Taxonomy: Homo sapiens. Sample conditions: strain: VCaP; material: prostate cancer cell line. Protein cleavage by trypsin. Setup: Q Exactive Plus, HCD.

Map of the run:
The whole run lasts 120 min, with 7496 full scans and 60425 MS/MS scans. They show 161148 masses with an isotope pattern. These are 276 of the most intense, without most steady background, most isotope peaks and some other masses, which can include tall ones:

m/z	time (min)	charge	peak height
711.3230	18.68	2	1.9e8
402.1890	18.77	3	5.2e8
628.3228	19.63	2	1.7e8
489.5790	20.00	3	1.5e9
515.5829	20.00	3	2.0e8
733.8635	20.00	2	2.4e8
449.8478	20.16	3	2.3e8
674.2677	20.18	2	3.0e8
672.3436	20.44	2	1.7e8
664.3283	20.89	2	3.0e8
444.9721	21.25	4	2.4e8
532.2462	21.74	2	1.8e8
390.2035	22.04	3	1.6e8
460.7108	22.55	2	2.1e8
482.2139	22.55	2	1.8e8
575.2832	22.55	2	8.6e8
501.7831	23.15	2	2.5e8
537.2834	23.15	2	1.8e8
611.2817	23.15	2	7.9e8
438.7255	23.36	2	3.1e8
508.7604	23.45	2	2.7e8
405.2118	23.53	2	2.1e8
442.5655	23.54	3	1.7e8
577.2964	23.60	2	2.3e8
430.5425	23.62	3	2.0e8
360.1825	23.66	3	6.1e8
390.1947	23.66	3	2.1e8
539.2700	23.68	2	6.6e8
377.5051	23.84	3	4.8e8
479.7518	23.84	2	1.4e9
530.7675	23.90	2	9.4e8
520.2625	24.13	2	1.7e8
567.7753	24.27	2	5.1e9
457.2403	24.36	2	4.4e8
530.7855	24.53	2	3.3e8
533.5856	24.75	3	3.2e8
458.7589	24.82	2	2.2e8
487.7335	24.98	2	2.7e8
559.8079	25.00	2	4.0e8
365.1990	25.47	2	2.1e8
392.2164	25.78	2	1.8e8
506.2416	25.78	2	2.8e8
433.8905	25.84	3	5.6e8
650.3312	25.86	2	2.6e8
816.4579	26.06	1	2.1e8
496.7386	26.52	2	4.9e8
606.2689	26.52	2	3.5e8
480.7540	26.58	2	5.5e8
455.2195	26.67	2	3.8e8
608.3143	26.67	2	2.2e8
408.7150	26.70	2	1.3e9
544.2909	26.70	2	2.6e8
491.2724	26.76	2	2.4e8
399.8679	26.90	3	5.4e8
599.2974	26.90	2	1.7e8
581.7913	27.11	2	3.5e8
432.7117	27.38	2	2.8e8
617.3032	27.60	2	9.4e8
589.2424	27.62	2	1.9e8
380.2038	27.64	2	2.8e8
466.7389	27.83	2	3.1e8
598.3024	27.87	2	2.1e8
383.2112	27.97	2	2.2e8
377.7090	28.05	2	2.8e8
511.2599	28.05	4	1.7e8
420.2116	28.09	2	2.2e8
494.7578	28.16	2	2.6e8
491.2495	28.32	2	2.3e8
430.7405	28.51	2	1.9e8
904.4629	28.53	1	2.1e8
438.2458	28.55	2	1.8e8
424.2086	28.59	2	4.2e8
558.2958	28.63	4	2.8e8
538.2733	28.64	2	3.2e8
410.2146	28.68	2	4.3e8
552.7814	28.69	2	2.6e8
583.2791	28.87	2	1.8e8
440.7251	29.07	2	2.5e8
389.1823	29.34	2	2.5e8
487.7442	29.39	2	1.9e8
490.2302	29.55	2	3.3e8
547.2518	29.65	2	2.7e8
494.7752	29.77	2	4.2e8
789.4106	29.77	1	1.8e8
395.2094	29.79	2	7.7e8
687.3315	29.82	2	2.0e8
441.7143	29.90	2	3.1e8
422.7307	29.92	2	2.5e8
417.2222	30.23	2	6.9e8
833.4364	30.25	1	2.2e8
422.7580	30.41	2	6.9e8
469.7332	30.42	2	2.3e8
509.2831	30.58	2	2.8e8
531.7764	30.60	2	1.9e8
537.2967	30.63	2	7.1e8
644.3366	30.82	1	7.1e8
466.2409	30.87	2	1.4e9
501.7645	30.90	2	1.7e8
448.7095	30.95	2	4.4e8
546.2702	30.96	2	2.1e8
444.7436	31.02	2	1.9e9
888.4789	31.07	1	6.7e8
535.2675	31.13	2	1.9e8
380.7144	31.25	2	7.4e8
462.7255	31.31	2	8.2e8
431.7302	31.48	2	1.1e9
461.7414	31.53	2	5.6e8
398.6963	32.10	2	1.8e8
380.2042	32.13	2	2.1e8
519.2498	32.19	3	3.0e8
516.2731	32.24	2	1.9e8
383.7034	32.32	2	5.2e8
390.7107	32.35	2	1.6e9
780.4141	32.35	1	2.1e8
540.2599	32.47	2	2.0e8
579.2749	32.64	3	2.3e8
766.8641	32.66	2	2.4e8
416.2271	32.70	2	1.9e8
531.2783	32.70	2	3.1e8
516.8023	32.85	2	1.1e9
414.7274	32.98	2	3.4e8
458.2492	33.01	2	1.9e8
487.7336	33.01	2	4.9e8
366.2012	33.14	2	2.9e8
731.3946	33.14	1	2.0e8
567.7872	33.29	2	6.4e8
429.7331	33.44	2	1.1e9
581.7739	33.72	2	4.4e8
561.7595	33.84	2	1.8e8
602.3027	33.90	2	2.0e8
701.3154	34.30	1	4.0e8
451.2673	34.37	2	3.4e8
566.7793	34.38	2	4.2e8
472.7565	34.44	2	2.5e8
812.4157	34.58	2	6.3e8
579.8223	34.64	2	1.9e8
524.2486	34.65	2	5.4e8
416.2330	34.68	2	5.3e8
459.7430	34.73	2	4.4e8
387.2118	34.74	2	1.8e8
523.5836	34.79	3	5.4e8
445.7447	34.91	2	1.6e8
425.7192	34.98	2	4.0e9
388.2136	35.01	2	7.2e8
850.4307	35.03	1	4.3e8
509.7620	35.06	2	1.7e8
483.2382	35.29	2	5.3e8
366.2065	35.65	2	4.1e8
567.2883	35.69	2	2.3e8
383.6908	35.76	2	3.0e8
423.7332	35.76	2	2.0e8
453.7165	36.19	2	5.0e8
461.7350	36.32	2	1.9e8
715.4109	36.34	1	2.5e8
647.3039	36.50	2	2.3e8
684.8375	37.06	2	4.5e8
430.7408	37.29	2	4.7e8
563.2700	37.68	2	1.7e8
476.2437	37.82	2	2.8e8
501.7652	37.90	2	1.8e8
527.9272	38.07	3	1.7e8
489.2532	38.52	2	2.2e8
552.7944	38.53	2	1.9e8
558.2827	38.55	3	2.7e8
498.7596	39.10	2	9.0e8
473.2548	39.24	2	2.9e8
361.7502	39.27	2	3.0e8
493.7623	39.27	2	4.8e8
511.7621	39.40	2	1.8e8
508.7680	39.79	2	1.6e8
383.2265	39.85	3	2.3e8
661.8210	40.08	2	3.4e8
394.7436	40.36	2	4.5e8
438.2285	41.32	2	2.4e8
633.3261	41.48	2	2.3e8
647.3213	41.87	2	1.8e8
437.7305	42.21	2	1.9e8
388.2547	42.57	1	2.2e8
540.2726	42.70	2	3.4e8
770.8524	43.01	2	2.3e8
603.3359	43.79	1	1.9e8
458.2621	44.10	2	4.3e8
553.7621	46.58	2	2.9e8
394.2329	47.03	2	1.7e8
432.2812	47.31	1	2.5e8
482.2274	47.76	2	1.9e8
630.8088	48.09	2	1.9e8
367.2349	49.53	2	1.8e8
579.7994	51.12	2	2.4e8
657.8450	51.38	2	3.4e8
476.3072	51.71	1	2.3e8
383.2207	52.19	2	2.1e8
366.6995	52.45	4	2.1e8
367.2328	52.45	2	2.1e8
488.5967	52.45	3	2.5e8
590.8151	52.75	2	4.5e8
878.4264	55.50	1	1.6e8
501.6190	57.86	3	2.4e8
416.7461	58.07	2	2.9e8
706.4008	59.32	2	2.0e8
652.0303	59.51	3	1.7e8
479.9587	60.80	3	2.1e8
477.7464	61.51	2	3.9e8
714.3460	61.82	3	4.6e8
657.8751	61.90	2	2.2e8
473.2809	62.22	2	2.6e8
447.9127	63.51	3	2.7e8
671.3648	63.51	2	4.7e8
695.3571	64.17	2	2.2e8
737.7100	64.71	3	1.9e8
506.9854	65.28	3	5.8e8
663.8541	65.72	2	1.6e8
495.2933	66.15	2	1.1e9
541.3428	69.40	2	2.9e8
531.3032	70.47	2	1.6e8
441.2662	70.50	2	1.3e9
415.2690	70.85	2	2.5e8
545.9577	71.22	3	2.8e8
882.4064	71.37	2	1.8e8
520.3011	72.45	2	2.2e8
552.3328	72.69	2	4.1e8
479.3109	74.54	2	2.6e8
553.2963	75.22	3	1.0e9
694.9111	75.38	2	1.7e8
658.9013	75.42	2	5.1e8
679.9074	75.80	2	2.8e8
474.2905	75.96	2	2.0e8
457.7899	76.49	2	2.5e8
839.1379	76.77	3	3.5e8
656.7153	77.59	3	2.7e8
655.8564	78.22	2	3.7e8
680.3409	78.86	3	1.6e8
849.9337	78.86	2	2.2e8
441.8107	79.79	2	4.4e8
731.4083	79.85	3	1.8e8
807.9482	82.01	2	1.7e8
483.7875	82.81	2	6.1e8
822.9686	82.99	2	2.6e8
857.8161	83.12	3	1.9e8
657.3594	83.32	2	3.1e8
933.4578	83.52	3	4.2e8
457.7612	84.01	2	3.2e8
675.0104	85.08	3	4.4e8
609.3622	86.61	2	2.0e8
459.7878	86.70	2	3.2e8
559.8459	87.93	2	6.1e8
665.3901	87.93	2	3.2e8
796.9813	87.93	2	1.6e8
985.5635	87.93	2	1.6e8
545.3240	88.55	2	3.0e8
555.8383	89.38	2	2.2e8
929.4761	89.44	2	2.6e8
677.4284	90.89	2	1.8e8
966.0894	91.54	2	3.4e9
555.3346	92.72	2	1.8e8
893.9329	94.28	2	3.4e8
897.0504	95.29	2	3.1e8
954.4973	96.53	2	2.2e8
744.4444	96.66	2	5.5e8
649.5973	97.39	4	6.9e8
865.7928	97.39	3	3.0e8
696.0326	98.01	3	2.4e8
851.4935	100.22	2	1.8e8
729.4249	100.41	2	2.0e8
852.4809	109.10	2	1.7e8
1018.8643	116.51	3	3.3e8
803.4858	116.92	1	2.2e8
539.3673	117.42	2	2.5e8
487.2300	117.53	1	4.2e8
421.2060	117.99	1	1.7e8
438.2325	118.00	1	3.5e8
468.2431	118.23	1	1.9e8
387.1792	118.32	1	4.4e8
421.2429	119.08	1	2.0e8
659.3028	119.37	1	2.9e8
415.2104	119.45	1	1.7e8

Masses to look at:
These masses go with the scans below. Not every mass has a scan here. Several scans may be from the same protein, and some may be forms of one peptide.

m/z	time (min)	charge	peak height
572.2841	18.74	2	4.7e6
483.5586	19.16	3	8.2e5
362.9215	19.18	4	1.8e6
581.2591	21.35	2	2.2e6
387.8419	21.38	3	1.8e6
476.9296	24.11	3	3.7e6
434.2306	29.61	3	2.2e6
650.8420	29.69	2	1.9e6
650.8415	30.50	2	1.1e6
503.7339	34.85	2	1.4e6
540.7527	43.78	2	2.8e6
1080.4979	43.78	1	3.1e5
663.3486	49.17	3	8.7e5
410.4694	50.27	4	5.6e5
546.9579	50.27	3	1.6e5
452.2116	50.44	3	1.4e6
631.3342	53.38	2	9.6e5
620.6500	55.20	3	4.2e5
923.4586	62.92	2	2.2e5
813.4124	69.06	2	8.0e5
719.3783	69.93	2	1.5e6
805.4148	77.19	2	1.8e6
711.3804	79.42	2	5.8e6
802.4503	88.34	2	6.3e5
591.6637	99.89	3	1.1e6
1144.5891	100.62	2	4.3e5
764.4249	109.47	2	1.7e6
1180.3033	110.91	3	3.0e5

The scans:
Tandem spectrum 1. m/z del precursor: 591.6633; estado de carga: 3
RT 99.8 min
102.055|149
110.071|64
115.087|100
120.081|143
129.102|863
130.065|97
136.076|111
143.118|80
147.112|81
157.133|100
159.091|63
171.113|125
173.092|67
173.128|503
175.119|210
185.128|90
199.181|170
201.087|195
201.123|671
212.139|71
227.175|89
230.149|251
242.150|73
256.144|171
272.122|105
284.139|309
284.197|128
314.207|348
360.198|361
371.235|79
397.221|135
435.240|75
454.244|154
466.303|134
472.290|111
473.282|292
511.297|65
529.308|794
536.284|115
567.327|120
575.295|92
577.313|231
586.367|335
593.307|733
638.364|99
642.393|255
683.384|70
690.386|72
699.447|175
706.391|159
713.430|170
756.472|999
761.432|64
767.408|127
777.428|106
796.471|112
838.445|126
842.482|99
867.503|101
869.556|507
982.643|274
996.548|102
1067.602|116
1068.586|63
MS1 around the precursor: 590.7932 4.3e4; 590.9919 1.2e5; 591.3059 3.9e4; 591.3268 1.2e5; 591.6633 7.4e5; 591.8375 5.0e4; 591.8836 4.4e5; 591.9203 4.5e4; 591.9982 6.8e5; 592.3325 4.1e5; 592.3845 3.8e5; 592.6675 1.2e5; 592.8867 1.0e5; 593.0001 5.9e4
Peak identities:
y1	175.12
y3	435.24
y4	536.28
y5	593.31
y6	706.39
y7	777.43
b2	230.15
b6	683.38
b7	796.47
b8	867.50
b9	996.55
y4-CH4SO	472.29
y5-CH4SO	529.31
y5-H2O	575.30
y6-CH4SO	642.39
y7-CH4SO	713.43
b2-H2O	212.14
immonium E	102.06
immonium W	159.09
Proposed peptides:
1) TKPWIGLAEALGTLM[+15.9949]R (prob. 99%)

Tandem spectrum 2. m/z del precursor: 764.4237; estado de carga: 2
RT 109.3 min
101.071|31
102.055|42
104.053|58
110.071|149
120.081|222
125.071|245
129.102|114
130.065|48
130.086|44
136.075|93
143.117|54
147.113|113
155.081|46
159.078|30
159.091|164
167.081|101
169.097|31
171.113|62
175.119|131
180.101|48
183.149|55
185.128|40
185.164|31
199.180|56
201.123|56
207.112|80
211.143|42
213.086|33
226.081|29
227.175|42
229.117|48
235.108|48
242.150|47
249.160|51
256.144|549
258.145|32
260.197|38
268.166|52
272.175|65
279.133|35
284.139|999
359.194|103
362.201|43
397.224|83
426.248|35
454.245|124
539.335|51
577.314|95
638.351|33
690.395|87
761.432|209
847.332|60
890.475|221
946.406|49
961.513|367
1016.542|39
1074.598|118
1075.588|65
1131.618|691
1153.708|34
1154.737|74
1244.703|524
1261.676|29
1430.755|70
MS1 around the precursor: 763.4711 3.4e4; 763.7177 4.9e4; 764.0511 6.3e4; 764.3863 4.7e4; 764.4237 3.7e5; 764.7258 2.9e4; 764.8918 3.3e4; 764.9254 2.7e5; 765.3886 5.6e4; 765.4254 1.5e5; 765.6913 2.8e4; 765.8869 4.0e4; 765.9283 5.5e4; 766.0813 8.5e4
Peak identities:
y1	175.12
y5	577.31
y6	690.40
y7	761.43
y8	890.48
y9	961.51
y10	1074.60
y11	1131.62
y12	1244.70
b2	284.14
b3	397.22
b4	454.25
a2	256.14
a4	426.25
internal IG-CO	143.12
internal IG	171.11
internal LA	185.13
internal GLA	242.15
immonium E	102.06
immonium M	104.05
immonium W	159.09
Proposed peptides:
1) PWIGLAEALGTLMR (prob. 99%)

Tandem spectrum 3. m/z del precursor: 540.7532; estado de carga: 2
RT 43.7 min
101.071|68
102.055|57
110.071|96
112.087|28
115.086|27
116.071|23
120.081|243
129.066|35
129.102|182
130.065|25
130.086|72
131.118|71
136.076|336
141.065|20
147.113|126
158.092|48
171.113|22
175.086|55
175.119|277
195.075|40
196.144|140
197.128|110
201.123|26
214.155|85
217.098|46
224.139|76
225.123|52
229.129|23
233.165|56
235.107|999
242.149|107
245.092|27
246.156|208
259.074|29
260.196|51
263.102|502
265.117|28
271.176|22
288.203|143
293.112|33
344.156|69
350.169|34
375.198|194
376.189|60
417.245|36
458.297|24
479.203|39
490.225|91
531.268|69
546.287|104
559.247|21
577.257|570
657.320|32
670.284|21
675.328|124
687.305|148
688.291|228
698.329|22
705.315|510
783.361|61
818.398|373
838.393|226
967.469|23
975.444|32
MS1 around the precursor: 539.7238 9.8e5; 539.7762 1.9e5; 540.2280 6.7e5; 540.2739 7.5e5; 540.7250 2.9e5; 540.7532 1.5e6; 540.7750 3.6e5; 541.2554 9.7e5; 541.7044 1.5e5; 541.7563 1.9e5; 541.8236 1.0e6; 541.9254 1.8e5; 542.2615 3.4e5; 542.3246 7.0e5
Peak identities:
y1	175.12
y2	246.16
y3	375.20
y4	490.23
y5	577.26
y6	705.32
y7	818.40
b2	263.10
b3	376.19
y1-NH3	158.09
y2-NH3	229.13
y5-H2O	559.25
y6-H2O	687.31
y6-H2O 2+	344.16
b2-H2O	245.09
b6-H2O	688.29
a2	235.11
immonium Q	101.07
immonium E	102.06
immonium R-NH3	112.09
immonium F	120.08
Proposed peptides:
1) DFLQSDEAR (prob. 99%)
Probably mixed in: QLYEEEIR, 2+, precursor 540.27. Ions: b2 242.15, y2 288.20, y3 417.25, y4 546.29, y5 675.33, y6 838.39

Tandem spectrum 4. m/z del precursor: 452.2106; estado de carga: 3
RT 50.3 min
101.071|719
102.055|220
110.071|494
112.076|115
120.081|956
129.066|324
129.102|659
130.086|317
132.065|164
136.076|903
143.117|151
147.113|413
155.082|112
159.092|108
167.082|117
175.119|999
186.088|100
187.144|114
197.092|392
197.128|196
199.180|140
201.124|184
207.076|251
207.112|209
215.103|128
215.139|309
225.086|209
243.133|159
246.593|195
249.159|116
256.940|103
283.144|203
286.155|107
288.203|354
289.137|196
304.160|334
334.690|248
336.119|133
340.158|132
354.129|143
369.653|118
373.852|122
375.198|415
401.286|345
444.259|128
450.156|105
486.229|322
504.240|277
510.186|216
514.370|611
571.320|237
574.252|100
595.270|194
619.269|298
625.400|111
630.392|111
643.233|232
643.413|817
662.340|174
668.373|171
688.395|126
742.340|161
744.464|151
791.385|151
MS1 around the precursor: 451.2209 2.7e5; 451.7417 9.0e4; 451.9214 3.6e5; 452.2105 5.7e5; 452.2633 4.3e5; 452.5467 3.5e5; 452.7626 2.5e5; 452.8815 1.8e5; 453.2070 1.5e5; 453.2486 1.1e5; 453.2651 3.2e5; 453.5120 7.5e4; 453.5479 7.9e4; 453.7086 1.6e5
Peak identities:
y1	175.12
y2	304.16
y3	375.20
y4	504.24
y5	643.23
b2	129.07
b5	486.23
y2-H2O	286.16
y6-H2O 2+	369.65
b4-H2O	340.16
a2	101.07
immonium E	102.06
Proposed peptides:
1) GATQQILDEAER with an aluminium ion in place of three protons (+23.958 Da) (unlocalised) (prob. 90%)

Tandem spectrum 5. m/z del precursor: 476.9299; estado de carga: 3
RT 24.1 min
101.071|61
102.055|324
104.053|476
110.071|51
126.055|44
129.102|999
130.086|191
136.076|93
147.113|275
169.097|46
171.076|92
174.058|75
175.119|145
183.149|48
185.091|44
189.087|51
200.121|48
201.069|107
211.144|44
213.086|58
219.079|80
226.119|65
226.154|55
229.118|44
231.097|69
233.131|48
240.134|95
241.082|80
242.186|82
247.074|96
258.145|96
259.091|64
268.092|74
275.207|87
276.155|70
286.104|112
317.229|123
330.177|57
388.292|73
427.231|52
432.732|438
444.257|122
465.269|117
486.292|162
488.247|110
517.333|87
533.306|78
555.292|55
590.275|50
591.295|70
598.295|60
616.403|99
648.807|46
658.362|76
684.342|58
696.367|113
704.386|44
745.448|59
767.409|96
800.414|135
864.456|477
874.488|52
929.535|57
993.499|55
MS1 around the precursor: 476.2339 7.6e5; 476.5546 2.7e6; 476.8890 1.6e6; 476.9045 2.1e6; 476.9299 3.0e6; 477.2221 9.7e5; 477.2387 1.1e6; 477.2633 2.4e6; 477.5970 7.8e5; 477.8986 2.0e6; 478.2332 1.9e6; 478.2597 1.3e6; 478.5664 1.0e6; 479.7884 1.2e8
Peak identities:
y1	147.11
y2	275.21
y3	388.29
y4	517.33
y5	616.40
y6	745.45
y7	874.49
b3	330.18
b4	427.23
b5	555.29
y1-H2O	129.10
y1-NH3	130.09
b2-NH3	226.12
immonium Q	101.07
immonium E	102.06
Proposed peptides:
1) KNSPQEEVELKK (prob. 99%)

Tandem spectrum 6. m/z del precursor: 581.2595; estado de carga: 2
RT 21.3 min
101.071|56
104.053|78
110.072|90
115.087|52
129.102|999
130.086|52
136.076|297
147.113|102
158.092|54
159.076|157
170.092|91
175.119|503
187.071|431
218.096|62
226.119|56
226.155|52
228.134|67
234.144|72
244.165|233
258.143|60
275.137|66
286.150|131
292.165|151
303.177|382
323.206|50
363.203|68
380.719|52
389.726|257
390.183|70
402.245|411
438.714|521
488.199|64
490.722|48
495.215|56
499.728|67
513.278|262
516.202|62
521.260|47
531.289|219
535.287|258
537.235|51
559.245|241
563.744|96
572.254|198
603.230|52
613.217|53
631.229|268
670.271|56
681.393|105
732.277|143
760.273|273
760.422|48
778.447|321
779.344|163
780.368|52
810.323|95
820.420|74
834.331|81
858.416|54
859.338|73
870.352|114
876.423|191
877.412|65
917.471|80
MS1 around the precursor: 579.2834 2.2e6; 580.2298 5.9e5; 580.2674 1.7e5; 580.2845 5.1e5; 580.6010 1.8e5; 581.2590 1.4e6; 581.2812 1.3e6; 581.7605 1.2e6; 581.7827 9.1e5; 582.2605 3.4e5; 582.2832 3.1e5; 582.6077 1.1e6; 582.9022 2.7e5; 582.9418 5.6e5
Peak identities:
y1	175.12
y2	303.18
y3	402.25
y4	531.29
y7	870.35
y8 2+	499.73
b2	292.17
b3	363.20
b4	516.20
b5	631.23
b6	760.27
b7	859.34
y1-NH3	158.09
y2-NH3	286.15
y4-H2O	513.28
y8-H2O 2+	490.72
b2-NH3	275.14
b5-H2O	613.22
a5	603.23
a6	732.28
prec-H2O 2+	572.25
immonium Q	101.07
immonium Y	136.08
Proposed peptides:
1) YKAEDEVQR, carrying an aluminium ion in place of three protons (+23.958 Da) at an undetermined site (prob. 90%)

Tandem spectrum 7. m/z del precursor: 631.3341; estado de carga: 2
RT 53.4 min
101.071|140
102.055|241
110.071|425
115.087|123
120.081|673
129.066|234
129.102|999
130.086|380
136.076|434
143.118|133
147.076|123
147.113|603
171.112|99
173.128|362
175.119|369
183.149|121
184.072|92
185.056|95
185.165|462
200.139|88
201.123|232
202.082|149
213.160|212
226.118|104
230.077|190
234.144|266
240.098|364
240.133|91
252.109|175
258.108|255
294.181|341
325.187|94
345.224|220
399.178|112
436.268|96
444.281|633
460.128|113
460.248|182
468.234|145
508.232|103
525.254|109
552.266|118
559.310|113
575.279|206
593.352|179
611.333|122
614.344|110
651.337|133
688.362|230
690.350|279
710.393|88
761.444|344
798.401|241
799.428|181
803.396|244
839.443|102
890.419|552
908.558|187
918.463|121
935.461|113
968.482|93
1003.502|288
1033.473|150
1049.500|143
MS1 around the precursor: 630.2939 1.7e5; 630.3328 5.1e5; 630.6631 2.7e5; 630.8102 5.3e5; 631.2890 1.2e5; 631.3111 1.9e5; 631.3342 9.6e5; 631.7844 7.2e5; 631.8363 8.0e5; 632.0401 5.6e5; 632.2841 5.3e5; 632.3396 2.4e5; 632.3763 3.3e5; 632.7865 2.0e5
Peak identities:
y1	147.11
y2	294.18
y4	552.27
y5	651.34
y6	798.40
y7	935.46
y7 2+	468.23
y8	1049.50
y8 2+	525.25
b2	213.16
b5	611.33
b6	710.39
b7	839.44
b8	968.48
y1-H2O	129.10
y1-NH3	130.09
a2	185.17
internal NHF	399.18
immonium E	102.06
immonium H	110.07
immonium F	120.08
Proposed peptides:
1) LVNHFVEEFK (prob. 99%)
Probably mixed in: EQISDIDDAVR, 2+, precursor 630.81. Ions: y1 175.12, b2 258.11, y3 345.22, y4 460.25, y5 575.28, y6 688.36, y8 890.42, y9 1003.50

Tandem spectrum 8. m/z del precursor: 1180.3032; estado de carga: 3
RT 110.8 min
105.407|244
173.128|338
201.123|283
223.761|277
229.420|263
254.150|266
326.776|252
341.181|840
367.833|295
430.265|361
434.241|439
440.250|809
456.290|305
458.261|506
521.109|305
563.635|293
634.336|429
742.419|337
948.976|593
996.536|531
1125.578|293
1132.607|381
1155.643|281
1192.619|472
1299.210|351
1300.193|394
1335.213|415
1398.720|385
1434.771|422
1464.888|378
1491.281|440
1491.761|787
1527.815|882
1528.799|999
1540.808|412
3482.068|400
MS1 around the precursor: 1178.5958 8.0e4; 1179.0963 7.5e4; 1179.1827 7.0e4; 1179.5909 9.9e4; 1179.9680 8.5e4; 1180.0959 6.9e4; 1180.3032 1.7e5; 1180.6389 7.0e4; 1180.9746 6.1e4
Peak identities: nothing assigned
Proposed peptides: none found

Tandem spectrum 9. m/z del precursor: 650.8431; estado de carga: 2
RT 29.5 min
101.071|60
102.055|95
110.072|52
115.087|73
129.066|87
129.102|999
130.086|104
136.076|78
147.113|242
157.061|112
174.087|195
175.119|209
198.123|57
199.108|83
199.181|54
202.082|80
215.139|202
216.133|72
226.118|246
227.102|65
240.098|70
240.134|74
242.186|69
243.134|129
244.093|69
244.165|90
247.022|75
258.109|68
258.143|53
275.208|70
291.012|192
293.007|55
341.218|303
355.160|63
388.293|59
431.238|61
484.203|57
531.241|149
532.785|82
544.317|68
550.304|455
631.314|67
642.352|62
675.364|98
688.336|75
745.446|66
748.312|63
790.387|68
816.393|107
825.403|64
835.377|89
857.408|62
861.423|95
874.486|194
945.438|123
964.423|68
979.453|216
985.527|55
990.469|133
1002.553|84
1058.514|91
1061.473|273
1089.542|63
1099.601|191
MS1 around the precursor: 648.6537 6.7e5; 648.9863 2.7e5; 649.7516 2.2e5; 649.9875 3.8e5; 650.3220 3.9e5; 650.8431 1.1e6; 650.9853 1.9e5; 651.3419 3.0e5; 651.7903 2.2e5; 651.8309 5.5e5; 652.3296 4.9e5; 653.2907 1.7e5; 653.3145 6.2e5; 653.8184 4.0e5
Relative to scan 5, this peptide measures about 128.10 Da lighter. Recurring here: scan 5's y1, y2, y3, y6 and y7. Shifted by that mass: scan 5's b3 to 202.08 (b2 here).
Peak identities:
y1	147.11
y2	275.21
y3	388.29
y6	745.45
y7	874.49
y8	1002.55
y9	1099.60
y9 2+	550.30
b2	202.08
y1-H2O	129.10
y1-NH3	130.09
y8-NH3	985.53
a2	174.09
internal PQE	355.16
internal PQEE	484.20
immonium Q	101.07
immonium E	102.06
Proposed peptides:
1) NSPQEEVELKK (prob. 99%)

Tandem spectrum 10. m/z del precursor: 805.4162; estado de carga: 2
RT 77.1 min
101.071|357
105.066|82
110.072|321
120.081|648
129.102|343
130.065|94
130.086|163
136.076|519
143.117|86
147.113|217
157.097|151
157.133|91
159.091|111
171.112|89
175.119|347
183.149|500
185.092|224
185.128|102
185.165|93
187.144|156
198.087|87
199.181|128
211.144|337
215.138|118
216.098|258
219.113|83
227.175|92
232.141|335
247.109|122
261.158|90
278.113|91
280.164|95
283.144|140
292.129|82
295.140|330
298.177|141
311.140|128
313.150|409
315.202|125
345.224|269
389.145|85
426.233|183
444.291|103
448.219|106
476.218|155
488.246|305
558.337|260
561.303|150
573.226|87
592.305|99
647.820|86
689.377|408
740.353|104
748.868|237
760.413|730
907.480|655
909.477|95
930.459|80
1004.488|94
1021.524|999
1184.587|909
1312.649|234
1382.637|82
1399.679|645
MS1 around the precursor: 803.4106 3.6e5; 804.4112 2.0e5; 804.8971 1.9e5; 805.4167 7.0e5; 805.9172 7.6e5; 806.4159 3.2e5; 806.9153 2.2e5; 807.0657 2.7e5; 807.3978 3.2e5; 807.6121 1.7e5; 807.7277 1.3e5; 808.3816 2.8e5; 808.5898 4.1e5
Peak identities:
y1	175.12
y2	232.14
y3	345.22
y4	444.29
y5	558.34
y6	689.38
y7	760.41
y8	907.48
y9	1021.52
y10	1184.59
y11	1312.65
y12	1399.68
y13 2+	748.87
b2	211.14
b3	298.18
b4	426.23
y9-NH3	1004.49
y13-NH3 2+	740.35
b3-H2O	280.16
a2	183.15
internal LG-CO	143.12
internal PS-CO	157.10
internal LG	171.11
internal PS	185.09
internal SQ-H2O	198.09
internal SQ	216.10
internal FA	219.11
internal YN	278.11
internal QY	292.13
internal PSQ-H2O	295.14
internal PSQ	313.15
immonium Q	101.07
immonium F	120.08
immonium Y	136.08
Proposed peptides:
1) LPSQYNFAMNVLGR (prob. 99%)

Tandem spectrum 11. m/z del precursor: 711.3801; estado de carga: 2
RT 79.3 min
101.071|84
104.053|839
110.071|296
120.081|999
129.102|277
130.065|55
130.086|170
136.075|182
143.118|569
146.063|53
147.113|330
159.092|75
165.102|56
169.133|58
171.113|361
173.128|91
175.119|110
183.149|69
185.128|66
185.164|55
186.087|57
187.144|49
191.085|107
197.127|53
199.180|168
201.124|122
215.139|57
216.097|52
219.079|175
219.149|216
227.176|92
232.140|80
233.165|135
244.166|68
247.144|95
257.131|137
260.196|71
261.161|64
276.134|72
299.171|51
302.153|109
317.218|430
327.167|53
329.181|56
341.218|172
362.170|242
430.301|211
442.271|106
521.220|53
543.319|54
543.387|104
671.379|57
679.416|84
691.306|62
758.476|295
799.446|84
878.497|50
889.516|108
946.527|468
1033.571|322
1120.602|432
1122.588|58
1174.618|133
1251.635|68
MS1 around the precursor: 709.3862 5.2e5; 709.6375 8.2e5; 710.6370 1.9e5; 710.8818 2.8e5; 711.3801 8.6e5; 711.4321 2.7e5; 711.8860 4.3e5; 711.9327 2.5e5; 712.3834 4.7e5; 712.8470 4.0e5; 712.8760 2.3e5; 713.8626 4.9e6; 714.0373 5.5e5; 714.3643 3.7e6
Peak identities:
y1	147.11
y2	260.20
y3	317.22
y4	430.30
y5	543.39
y7	758.48
y8	889.52
y10	1033.57
y11	1120.60
y12	1251.64
b2	171.11
b3	302.15
y1-H2O	129.10
y1-NH3	130.09
a2	143.12
internal MS-CO	191.09
internal LI-CO	199.18
internal SQ	216.10
internal MS	219.08
internal LI	227.18
internal SQL	329.18
immonium Q	101.07
immonium M	104.05
Proposed peptides:
1) GLMSSGMSQLIGLK (prob. 99%)

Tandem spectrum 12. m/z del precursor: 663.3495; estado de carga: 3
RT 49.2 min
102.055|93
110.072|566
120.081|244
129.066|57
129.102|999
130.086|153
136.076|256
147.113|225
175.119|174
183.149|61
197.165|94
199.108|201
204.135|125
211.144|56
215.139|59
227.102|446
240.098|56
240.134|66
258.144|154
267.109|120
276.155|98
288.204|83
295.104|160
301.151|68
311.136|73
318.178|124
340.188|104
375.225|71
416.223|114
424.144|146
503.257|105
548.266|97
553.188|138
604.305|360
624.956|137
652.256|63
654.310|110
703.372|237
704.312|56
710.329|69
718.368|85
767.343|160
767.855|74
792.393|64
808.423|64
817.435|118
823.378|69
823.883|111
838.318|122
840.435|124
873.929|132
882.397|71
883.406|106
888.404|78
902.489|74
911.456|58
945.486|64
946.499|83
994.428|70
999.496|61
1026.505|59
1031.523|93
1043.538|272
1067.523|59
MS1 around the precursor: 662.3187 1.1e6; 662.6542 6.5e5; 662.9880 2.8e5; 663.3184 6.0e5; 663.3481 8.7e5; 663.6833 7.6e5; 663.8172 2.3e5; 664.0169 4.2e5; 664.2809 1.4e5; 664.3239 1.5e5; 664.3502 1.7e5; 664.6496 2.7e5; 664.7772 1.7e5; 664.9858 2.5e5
Peak identities:
y1	147.11
y2	204.14
y3	318.18
y5	548.27
y7	718.37
y8	817.44
y9	946.50
y10	1043.54
y15 2+	792.39
y16 2+	873.93
b7	808.42
b8	945.49
y1-H2O	129.10
y1-NH3	130.09
y3-NH3	301.15
y10-NH3	1026.51
immonium E	102.06
immonium H	110.07
immonium F	120.08
immonium Y	136.08
Proposed peptides:
1) KLYGAQFHPEVGLTENGK (prob. 99%)

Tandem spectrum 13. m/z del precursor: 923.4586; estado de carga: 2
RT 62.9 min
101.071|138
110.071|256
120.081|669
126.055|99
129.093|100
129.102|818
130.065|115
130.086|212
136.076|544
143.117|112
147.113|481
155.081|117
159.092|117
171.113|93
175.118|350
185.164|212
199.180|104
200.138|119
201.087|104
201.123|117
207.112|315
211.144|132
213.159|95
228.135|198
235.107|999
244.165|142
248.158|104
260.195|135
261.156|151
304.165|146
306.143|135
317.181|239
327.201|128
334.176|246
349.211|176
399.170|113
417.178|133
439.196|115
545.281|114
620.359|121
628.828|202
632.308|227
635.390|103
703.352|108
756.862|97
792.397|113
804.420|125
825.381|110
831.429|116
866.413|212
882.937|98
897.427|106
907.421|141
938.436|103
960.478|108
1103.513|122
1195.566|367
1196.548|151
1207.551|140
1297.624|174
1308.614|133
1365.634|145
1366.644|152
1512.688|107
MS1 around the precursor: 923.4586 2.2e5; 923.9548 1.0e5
Peak identities:
y1	147.11
y2	261.16
y4	545.28
y5	632.31
y6	703.35
y7	866.41
y11	1195.57
y12	1308.61
y13	1365.63
y14 2+	756.86
b2	235.11
b3	334.18
y1-H2O	129.10
y1-NH3	130.09
b8-H2O	804.42
a2	207.11
internal AV-CO	143.12
internal AV	171.11
internal GLG	228.14
internal VFG	304.17
internal AYA	306.14
immonium H	110.07
immonium F	120.08
immonium Y	136.08
y13 iso1	1366.64
Proposed peptides:
1) YAVFGLGNSAYASHFNK (prob. 90%)

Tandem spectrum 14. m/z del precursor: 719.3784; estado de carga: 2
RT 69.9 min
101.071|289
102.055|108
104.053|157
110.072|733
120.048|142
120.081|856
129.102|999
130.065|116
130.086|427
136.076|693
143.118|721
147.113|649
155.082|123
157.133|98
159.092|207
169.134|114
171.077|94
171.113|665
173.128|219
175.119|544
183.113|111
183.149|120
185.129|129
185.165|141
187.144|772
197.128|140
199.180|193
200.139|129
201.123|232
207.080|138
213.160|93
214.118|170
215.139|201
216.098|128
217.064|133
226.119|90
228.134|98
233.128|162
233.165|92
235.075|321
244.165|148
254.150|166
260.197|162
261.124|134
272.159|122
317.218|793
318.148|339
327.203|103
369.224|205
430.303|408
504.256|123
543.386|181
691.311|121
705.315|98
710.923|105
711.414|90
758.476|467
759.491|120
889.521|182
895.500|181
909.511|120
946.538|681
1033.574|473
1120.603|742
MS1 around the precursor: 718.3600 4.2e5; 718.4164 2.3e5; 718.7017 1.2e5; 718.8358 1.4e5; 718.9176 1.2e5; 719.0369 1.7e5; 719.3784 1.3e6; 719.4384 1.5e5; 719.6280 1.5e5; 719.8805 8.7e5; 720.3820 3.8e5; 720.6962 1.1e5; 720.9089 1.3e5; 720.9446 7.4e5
Relative to scan 11, this peptide measures about 16.00 Da heavier. Recurring here: scan 11's y2, y3, y4, y5, y7, y8, y10 and y11. Shifted by that mass: that scan's b3 to 318.15.
Peak identities:
y1	147.11
y2	260.20
y3	317.22
y4	430.30
y5	543.39
y7	758.48
y8	889.52
y9	946.54
y10	1033.57
y11	1120.60
b2	171.11
b3	318.15
y1-H2O	129.10
y1-NH3	130.09
b3-CH4SO	254.15
a2	143.12
immonium Q	101.07
immonium M	104.05
Proposed peptides:
1) GLM[+15.9949]SSGMSQLIGLK (prob. 99%)

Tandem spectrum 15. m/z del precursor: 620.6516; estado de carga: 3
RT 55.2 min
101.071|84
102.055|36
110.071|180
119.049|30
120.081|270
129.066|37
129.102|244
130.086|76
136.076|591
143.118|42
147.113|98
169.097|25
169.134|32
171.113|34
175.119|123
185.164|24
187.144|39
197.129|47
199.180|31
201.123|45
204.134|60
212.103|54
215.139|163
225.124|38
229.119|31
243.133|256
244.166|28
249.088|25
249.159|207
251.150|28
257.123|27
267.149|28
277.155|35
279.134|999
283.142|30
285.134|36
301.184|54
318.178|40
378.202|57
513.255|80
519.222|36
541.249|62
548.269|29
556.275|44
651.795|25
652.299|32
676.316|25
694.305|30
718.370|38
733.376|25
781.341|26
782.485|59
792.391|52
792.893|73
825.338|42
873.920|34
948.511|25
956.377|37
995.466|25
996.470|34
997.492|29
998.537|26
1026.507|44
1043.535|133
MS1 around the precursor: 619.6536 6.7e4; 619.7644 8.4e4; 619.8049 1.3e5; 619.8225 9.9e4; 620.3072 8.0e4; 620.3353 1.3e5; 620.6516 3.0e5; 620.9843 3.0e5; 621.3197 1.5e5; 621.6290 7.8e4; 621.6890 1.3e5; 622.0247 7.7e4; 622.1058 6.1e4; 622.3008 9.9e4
Compared with scan 12, the neutral mass is about 128.09 Da lighter. Recurring here: that scan's y1, y2, y3, y5, y7, y10, y15 2+ and y16 2+.
Peak identities:
y1	147.11
y2	204.13
y3	318.18
y5	548.27
y7	718.37
y10	1043.54
y15 2+	792.39
y16 2+	873.92
b2	277.16
y1-H2O	129.10
y1-NH3	130.09
y10-NH3	1026.51
a2	249.16
internal GAQ	257.12
immonium Q	101.07
immonium E	102.06
immonium H	110.07
immonium F	120.08
immonium Y	136.08
y15 2+ iso1	792.89
Proposed peptides:
1) LYGAQFHPEVGLTENGK (prob. 99%)

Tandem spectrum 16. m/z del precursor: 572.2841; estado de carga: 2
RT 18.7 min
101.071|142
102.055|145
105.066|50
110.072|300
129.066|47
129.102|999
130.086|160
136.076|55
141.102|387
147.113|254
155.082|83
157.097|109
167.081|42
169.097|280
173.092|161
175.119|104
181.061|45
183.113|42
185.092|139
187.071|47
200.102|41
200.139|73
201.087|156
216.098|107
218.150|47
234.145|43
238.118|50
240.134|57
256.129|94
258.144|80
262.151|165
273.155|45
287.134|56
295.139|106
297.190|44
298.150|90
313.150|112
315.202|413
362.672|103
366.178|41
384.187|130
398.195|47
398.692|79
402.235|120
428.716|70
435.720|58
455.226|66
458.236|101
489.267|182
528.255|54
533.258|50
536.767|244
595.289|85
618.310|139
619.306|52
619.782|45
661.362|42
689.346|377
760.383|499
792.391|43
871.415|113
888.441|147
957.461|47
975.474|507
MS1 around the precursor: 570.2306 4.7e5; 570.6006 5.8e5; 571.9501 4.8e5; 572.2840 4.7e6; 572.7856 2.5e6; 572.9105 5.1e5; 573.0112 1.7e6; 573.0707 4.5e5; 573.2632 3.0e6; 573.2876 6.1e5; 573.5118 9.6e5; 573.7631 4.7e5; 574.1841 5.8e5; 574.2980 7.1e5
Peak identities:
y1	147.11
y2	218.15
y3	315.20
y4	402.24
y5	489.27
y6	618.31
y7	689.35
y8	760.38
y9	888.44
y10	975.47
y11 2+	536.77
b2	169.10
b3	256.13
b4	384.19
b5	455.23
y1-H2O	129.10
y1-NH3	130.09
y2-H2O	200.14
y3-H2O	297.19
y9-NH3	871.42
y9-H2O 2+	435.72
y10-H2O	957.46
y11-NH3 2+	528.26
b3-H2O	238.12
b4-H2O	366.18
a2	141.10
internal PS-CO	157.10
internal PS-H2O	167.08
internal AE-CO	173.09
internal PS	185.09
internal QA	200.10
internal AE	201.09
internal SQ	216.10
internal SQA	287.13
internal PSQ-H2O	295.14
internal PSQ	313.15
immonium Q	101.07
immonium E	102.06
Proposed peptides:
1) APSQAAESSPAK (prob. 99%)

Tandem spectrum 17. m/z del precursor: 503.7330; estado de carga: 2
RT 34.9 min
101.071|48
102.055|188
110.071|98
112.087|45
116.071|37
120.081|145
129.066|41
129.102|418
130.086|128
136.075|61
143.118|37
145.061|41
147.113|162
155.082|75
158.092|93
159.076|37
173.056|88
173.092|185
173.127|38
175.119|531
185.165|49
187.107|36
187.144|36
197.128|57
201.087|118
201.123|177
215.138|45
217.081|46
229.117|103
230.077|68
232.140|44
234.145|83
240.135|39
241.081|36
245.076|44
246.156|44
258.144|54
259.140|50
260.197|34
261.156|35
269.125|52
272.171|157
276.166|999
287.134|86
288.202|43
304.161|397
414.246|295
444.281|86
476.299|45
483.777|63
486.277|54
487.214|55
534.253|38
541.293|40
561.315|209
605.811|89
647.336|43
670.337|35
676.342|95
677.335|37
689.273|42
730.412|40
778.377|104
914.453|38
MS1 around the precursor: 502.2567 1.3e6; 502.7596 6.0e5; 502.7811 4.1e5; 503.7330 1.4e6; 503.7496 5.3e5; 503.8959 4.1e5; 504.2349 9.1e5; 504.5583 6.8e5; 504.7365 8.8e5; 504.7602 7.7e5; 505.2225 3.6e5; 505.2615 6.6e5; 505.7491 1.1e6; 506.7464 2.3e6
Peak identities:
y1	175.12
y2	246.16
y4	414.25
y5	561.32
y6	676.34
b2	173.06
b3	230.08
y1-NH3	158.09
a2	145.06
internal PAA	240.14
immonium R-NH3	112.09
immonium F	120.08
Proposed peptides:
1) DGGTDFPAAR (prob. 99%)

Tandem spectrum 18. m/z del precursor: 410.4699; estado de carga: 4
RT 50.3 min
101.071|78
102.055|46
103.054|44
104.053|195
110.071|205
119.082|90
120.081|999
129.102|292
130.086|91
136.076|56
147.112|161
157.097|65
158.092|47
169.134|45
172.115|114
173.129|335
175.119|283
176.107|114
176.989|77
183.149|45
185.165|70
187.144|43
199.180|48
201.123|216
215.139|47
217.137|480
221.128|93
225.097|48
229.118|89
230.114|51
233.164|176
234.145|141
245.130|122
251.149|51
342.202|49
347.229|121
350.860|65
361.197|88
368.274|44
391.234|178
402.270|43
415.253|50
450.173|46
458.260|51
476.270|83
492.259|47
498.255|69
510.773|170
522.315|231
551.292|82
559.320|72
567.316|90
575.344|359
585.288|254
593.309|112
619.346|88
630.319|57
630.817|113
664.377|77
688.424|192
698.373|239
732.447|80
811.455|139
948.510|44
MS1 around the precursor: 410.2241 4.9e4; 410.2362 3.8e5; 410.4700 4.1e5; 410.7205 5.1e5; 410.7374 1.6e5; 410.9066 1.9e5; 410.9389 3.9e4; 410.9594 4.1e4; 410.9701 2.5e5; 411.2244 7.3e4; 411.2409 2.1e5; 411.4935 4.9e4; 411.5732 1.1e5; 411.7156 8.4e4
Peak identities:
y1	175.12
y2	361.20
y3	498.26
y4	585.29
y5	698.37
y6	811.46
y7	948.51
y1-NH3	158.09
y10-H2O 2+	630.32
a2	233.16
immonium Q	101.07
immonium H	110.07
immonium F	120.08
Proposed peptides:
1) LFTQNSHLISHWR (prob. 99%)

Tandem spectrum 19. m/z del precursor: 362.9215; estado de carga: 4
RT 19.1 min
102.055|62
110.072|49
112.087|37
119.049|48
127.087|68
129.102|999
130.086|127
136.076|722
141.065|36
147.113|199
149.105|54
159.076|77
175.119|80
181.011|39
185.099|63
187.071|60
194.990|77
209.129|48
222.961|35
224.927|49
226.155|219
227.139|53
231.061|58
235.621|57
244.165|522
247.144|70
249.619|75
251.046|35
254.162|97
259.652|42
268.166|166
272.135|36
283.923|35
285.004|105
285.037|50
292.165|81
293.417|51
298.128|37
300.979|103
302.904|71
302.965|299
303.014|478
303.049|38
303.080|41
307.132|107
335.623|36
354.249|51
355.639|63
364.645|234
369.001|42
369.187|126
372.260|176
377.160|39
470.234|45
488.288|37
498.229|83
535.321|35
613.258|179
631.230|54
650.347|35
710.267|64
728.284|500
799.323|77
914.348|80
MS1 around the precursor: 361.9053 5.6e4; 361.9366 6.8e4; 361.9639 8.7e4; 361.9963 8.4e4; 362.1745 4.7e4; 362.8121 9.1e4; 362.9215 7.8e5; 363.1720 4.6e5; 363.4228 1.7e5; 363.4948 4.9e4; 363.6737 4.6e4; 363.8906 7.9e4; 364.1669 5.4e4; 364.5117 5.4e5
Peak identities:
y1	147.11
y2	244.17
y3	372.26
y4	535.32
y4 2+	268.17
y5	650.35
b2	254.16
b3	369.19
b3 2+	185.10
b4	498.23
b4 2+	249.62
b5	613.26
b5 2+	307.13
b6	728.28
b6 2+	364.65
b7	799.32
b8	914.35
y1-H2O	129.10
y1-NH3	130.09
y2-H2O	226.16
y2-NH3	227.14
y3-H2O	354.25
y4-NH3 2+	259.65
b5-H2O 2+	298.13
b6-H2O	710.27
b6-H2O 2+	355.64
a4	470.23
internal DA-CO	159.08
internal DA	187.07
internal DD	231.06
internal RD	272.14
internal YK	292.17
immonium E	102.06
immonium R-NH3	112.09
immonium Y	136.08
Proposed peptides:
1) PRDEDDADYKPK (prob. 99%)

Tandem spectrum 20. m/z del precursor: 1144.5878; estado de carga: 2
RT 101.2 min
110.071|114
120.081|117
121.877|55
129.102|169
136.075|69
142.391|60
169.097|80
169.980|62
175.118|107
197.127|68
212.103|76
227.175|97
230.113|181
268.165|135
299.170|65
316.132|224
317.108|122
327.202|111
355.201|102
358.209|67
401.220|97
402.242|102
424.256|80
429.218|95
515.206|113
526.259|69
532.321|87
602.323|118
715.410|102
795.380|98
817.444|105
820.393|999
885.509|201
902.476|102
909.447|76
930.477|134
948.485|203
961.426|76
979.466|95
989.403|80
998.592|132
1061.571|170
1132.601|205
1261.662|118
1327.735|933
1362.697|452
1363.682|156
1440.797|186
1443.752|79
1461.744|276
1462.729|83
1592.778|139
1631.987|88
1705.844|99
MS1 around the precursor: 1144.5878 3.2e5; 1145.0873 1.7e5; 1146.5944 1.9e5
Peak identities:
y1	175.12
y4	402.24
y6	602.32
y7	715.41
y9	885.51
y10	998.59
y13	1327.74
b2	230.11
b9	961.43
b2-H2O	212.10
b5-H2O	515.21
internal PAM[+15.9949]	316.13
internal PAM[+15.9949]L	429.22
Proposed peptides:
1) TQTSDPAM[+15.9949]LPTMIGLLAEAGVR (prob. 90%)

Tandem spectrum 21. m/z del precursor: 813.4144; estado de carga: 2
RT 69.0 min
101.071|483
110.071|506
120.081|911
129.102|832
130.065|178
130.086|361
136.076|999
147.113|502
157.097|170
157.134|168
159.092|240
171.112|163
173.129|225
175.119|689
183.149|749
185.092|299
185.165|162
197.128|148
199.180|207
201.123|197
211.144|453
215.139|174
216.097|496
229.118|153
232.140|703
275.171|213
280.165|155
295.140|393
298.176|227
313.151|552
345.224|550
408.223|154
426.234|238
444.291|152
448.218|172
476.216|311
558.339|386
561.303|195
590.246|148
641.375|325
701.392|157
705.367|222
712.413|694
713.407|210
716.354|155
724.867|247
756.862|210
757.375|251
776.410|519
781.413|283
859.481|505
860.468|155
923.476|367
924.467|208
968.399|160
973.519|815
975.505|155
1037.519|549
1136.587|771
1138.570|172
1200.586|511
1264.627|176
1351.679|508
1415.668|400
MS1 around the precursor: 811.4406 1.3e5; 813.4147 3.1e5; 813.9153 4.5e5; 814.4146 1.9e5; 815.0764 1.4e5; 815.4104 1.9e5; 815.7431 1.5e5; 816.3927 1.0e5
Against scan 10, this peptide measures about 16.00 Da heavier. The peaks in common include that scan's b2, b3, b4, y1, y2, y3, y4 and y5. Shifted by that mass: scan 10's y6 to 705.37, y7 to 776.41, y8 to 923.48, y9 to 1037.52, y10 to 1200.59.
Peak identities:
y1	175.12
y2	232.14
y3	345.22
y4	444.29
y5	558.34
y6	705.37
y7	776.41
y8	923.48
y9	1037.52
y10	1200.59
y12	1415.67
y13 2+	756.86
b2	211.14
b3	298.18
b4	426.23
y6-CH4SO	641.38
y7-CH4SO	712.41
y8-CH4SO	859.48
y9-CH4SO	973.52
y10-CH4SO	1136.59
y12-CH4SO	1351.68
y13-CH4SO 2+	724.87
b3-H2O	280.17
b4-H2O	408.22
a2	183.15
prec-CH4SO 2+	781.41
internal PS-CO	157.10
internal LG	171.11
internal PS	185.09
internal SQ	216.10
internal PSQ-H2O	295.14
internal PSQ	313.15
internal PSQY	476.22
immonium Q	101.07
immonium F	120.08
immonium Y	136.08
Proposed peptides:
1) LPSQYNFAM[+15.9949]NVLGR (prob. 99%)

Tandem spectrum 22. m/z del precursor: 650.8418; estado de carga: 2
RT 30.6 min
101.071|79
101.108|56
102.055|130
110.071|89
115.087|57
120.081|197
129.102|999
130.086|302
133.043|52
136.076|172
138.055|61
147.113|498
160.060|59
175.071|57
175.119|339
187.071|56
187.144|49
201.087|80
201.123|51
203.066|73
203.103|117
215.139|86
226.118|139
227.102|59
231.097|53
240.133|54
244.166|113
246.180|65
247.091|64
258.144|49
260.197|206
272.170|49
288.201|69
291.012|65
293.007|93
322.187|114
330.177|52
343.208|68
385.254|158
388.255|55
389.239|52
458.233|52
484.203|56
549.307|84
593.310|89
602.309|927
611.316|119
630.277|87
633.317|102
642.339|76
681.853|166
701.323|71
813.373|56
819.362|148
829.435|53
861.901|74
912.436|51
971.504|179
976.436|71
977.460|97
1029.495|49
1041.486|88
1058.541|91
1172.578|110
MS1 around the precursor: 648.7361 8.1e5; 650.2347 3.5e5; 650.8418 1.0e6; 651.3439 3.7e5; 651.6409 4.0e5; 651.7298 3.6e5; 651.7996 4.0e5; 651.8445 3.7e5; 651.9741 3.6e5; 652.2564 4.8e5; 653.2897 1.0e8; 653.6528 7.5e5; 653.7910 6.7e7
Relative to scan 5, this peptide measures about 128.10 Da lighter. Shared peaks include scan 5's b3 and y1. Shifted by that mass: scan 5's y3 to 260.20 (y2 here), y4 to 389.24 (y3 here).
Peak identities:
y1	147.11
y2	260.20
y3	389.24
y8	971.50
y9	1058.54
y10	1172.58
b3	330.18
b7	813.37
b8	912.44
b9	1041.49
y1-H2O	129.10
y1-NH3	130.09
b2-NH3	226.12
a1	101.11
internal PQEE	484.20
immonium Q	101.07
immonium E	102.06
Proposed peptides:
1) KNSPQEEVELK (prob. 99%)

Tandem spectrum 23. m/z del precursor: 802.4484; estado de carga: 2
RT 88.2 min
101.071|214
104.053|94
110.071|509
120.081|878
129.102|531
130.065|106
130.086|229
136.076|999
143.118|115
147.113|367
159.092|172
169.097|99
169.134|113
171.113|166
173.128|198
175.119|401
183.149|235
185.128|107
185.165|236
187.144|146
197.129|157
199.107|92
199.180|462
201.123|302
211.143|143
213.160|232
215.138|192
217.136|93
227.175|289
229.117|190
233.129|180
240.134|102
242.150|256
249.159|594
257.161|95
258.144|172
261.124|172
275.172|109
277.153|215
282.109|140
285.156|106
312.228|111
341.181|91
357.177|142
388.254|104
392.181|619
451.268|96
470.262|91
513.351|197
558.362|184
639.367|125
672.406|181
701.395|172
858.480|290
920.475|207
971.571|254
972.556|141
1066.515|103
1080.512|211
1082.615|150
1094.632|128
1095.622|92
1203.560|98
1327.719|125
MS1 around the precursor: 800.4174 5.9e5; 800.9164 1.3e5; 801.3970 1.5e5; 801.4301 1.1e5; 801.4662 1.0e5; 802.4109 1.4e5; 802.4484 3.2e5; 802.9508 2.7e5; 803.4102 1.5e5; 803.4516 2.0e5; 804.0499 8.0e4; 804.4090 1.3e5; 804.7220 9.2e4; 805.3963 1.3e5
Peak identities:
y1	147.11
y2	275.17
y3	388.25
y5	558.36
y6	672.41
y7	858.48
y8	971.57
y11	1327.72
b2	277.15
b3	392.18
y1-H2O	129.10
y1-NH3	130.09
y2-H2O	257.16
y2-NH3	258.14
a2	249.16
internal NGL	285.16
internal DLQ	357.18
internal DLQL	470.26
immonium Q	101.07
immonium Y	136.08
immonium W	159.09
Proposed peptides:
1) IYDLQLWNGLLQK (prob. 99%)

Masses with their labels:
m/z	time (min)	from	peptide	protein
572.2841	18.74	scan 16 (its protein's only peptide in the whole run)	APSQAAESSPAK	REPS2 (rests on one peptide)
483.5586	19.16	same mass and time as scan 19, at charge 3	PRDEDDADYKPK	TOP1
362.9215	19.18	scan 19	PRDEDDADYKPK	TOP1
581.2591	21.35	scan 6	YKAEDEVQR with an aluminium ion in place of three protons (+23.958 Da); the site is not settled	HSPA1A (or a close relative)
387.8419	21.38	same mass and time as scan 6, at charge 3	YKAEDEVQR and an aluminium ion in place of three protons (+23.958 Da), position not fixed by the fragments	HSPA1A (or a close relative)
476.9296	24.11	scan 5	KNSPQEEVELKK	BAG1
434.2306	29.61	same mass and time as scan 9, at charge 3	NSPQEEVELKK	BAG1
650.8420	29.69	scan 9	NSPQEEVELKK	BAG1
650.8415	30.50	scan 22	KNSPQEEVELK	BAG1
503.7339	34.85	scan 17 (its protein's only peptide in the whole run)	DGGTDFPAAR	LRIG1 (or a close relative) (rests on one peptide)
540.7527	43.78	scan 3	DFLQSDEAR	ZNF598
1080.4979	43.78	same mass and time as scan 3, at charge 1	DFLQSDEAR	ZNF598
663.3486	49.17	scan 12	KLYGAQFHPEVGLTENGK	GMPS
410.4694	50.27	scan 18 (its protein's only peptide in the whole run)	LFTQNSHLISHWR	ZNF160 (rests on one peptide)
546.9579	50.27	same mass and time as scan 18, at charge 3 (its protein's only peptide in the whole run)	LFTQNSHLISHWR	ZNF160 (rests on one peptide)
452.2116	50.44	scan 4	GATQQILDEAER and an aluminium ion in place of three protons (+23.958 Da), position not fixed by the fragments	CCT2
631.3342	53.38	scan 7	LVNHFVEEFK	HSPA1A
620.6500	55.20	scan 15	LYGAQFHPEVGLTENGK	GMPS
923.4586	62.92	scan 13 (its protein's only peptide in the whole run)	YAVFGLGNSAYASHFNK	TYW1 (rests on one peptide)
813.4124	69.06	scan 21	LPSQYNFAM[+15.9949]NVLGR	NUP210
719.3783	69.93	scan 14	GLM[+15.9949]SSGMSQLIGLK	PKP1
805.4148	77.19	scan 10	LPSQYNFAMNVLGR	NUP210
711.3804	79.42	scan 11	GLMSSGMSQLIGLK	PKP1
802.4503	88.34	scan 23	IYDLQLWNGLLQK	KNTC1
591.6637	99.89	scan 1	TKPWIGLAEALGTLM[+15.9949]R	PHGDH
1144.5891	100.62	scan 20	TQTSDPAM[+15.9949]LPTMIGLLAEAGVR	PHGDH
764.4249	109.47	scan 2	PWIGLAEALGTLMR	PHGDH
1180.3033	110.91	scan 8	not assigned	-

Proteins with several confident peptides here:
- Scans 1, 2 and 20: 3 peptides of D-3-phosphoglycerate dehydrogenase (PHGDH, O43175). These scans cover residues 329-344 and 470-491 of its 533 residues.
- Scans 5, 9 and 22: 3 peptides of BAG family molecular chaperone regulator 1 (BAG1, Q99933). These scans cover residues 221-232 of its 345 residues.
- Scans 6 and 7: 2 peptides of Heat shock 70 kDa protein 1A (HSPA1A, P0DMV8). These scans cover residues 237-246 and 525-533 of its 641 residues. 1 of the peptides could also come from a close relative.
- Scans 12 and 15: 2 peptides of GMP synthase [glutamine-hydrolyzing] (GMPS, P49915). These scans cover residues 183-200 of its 693 residues.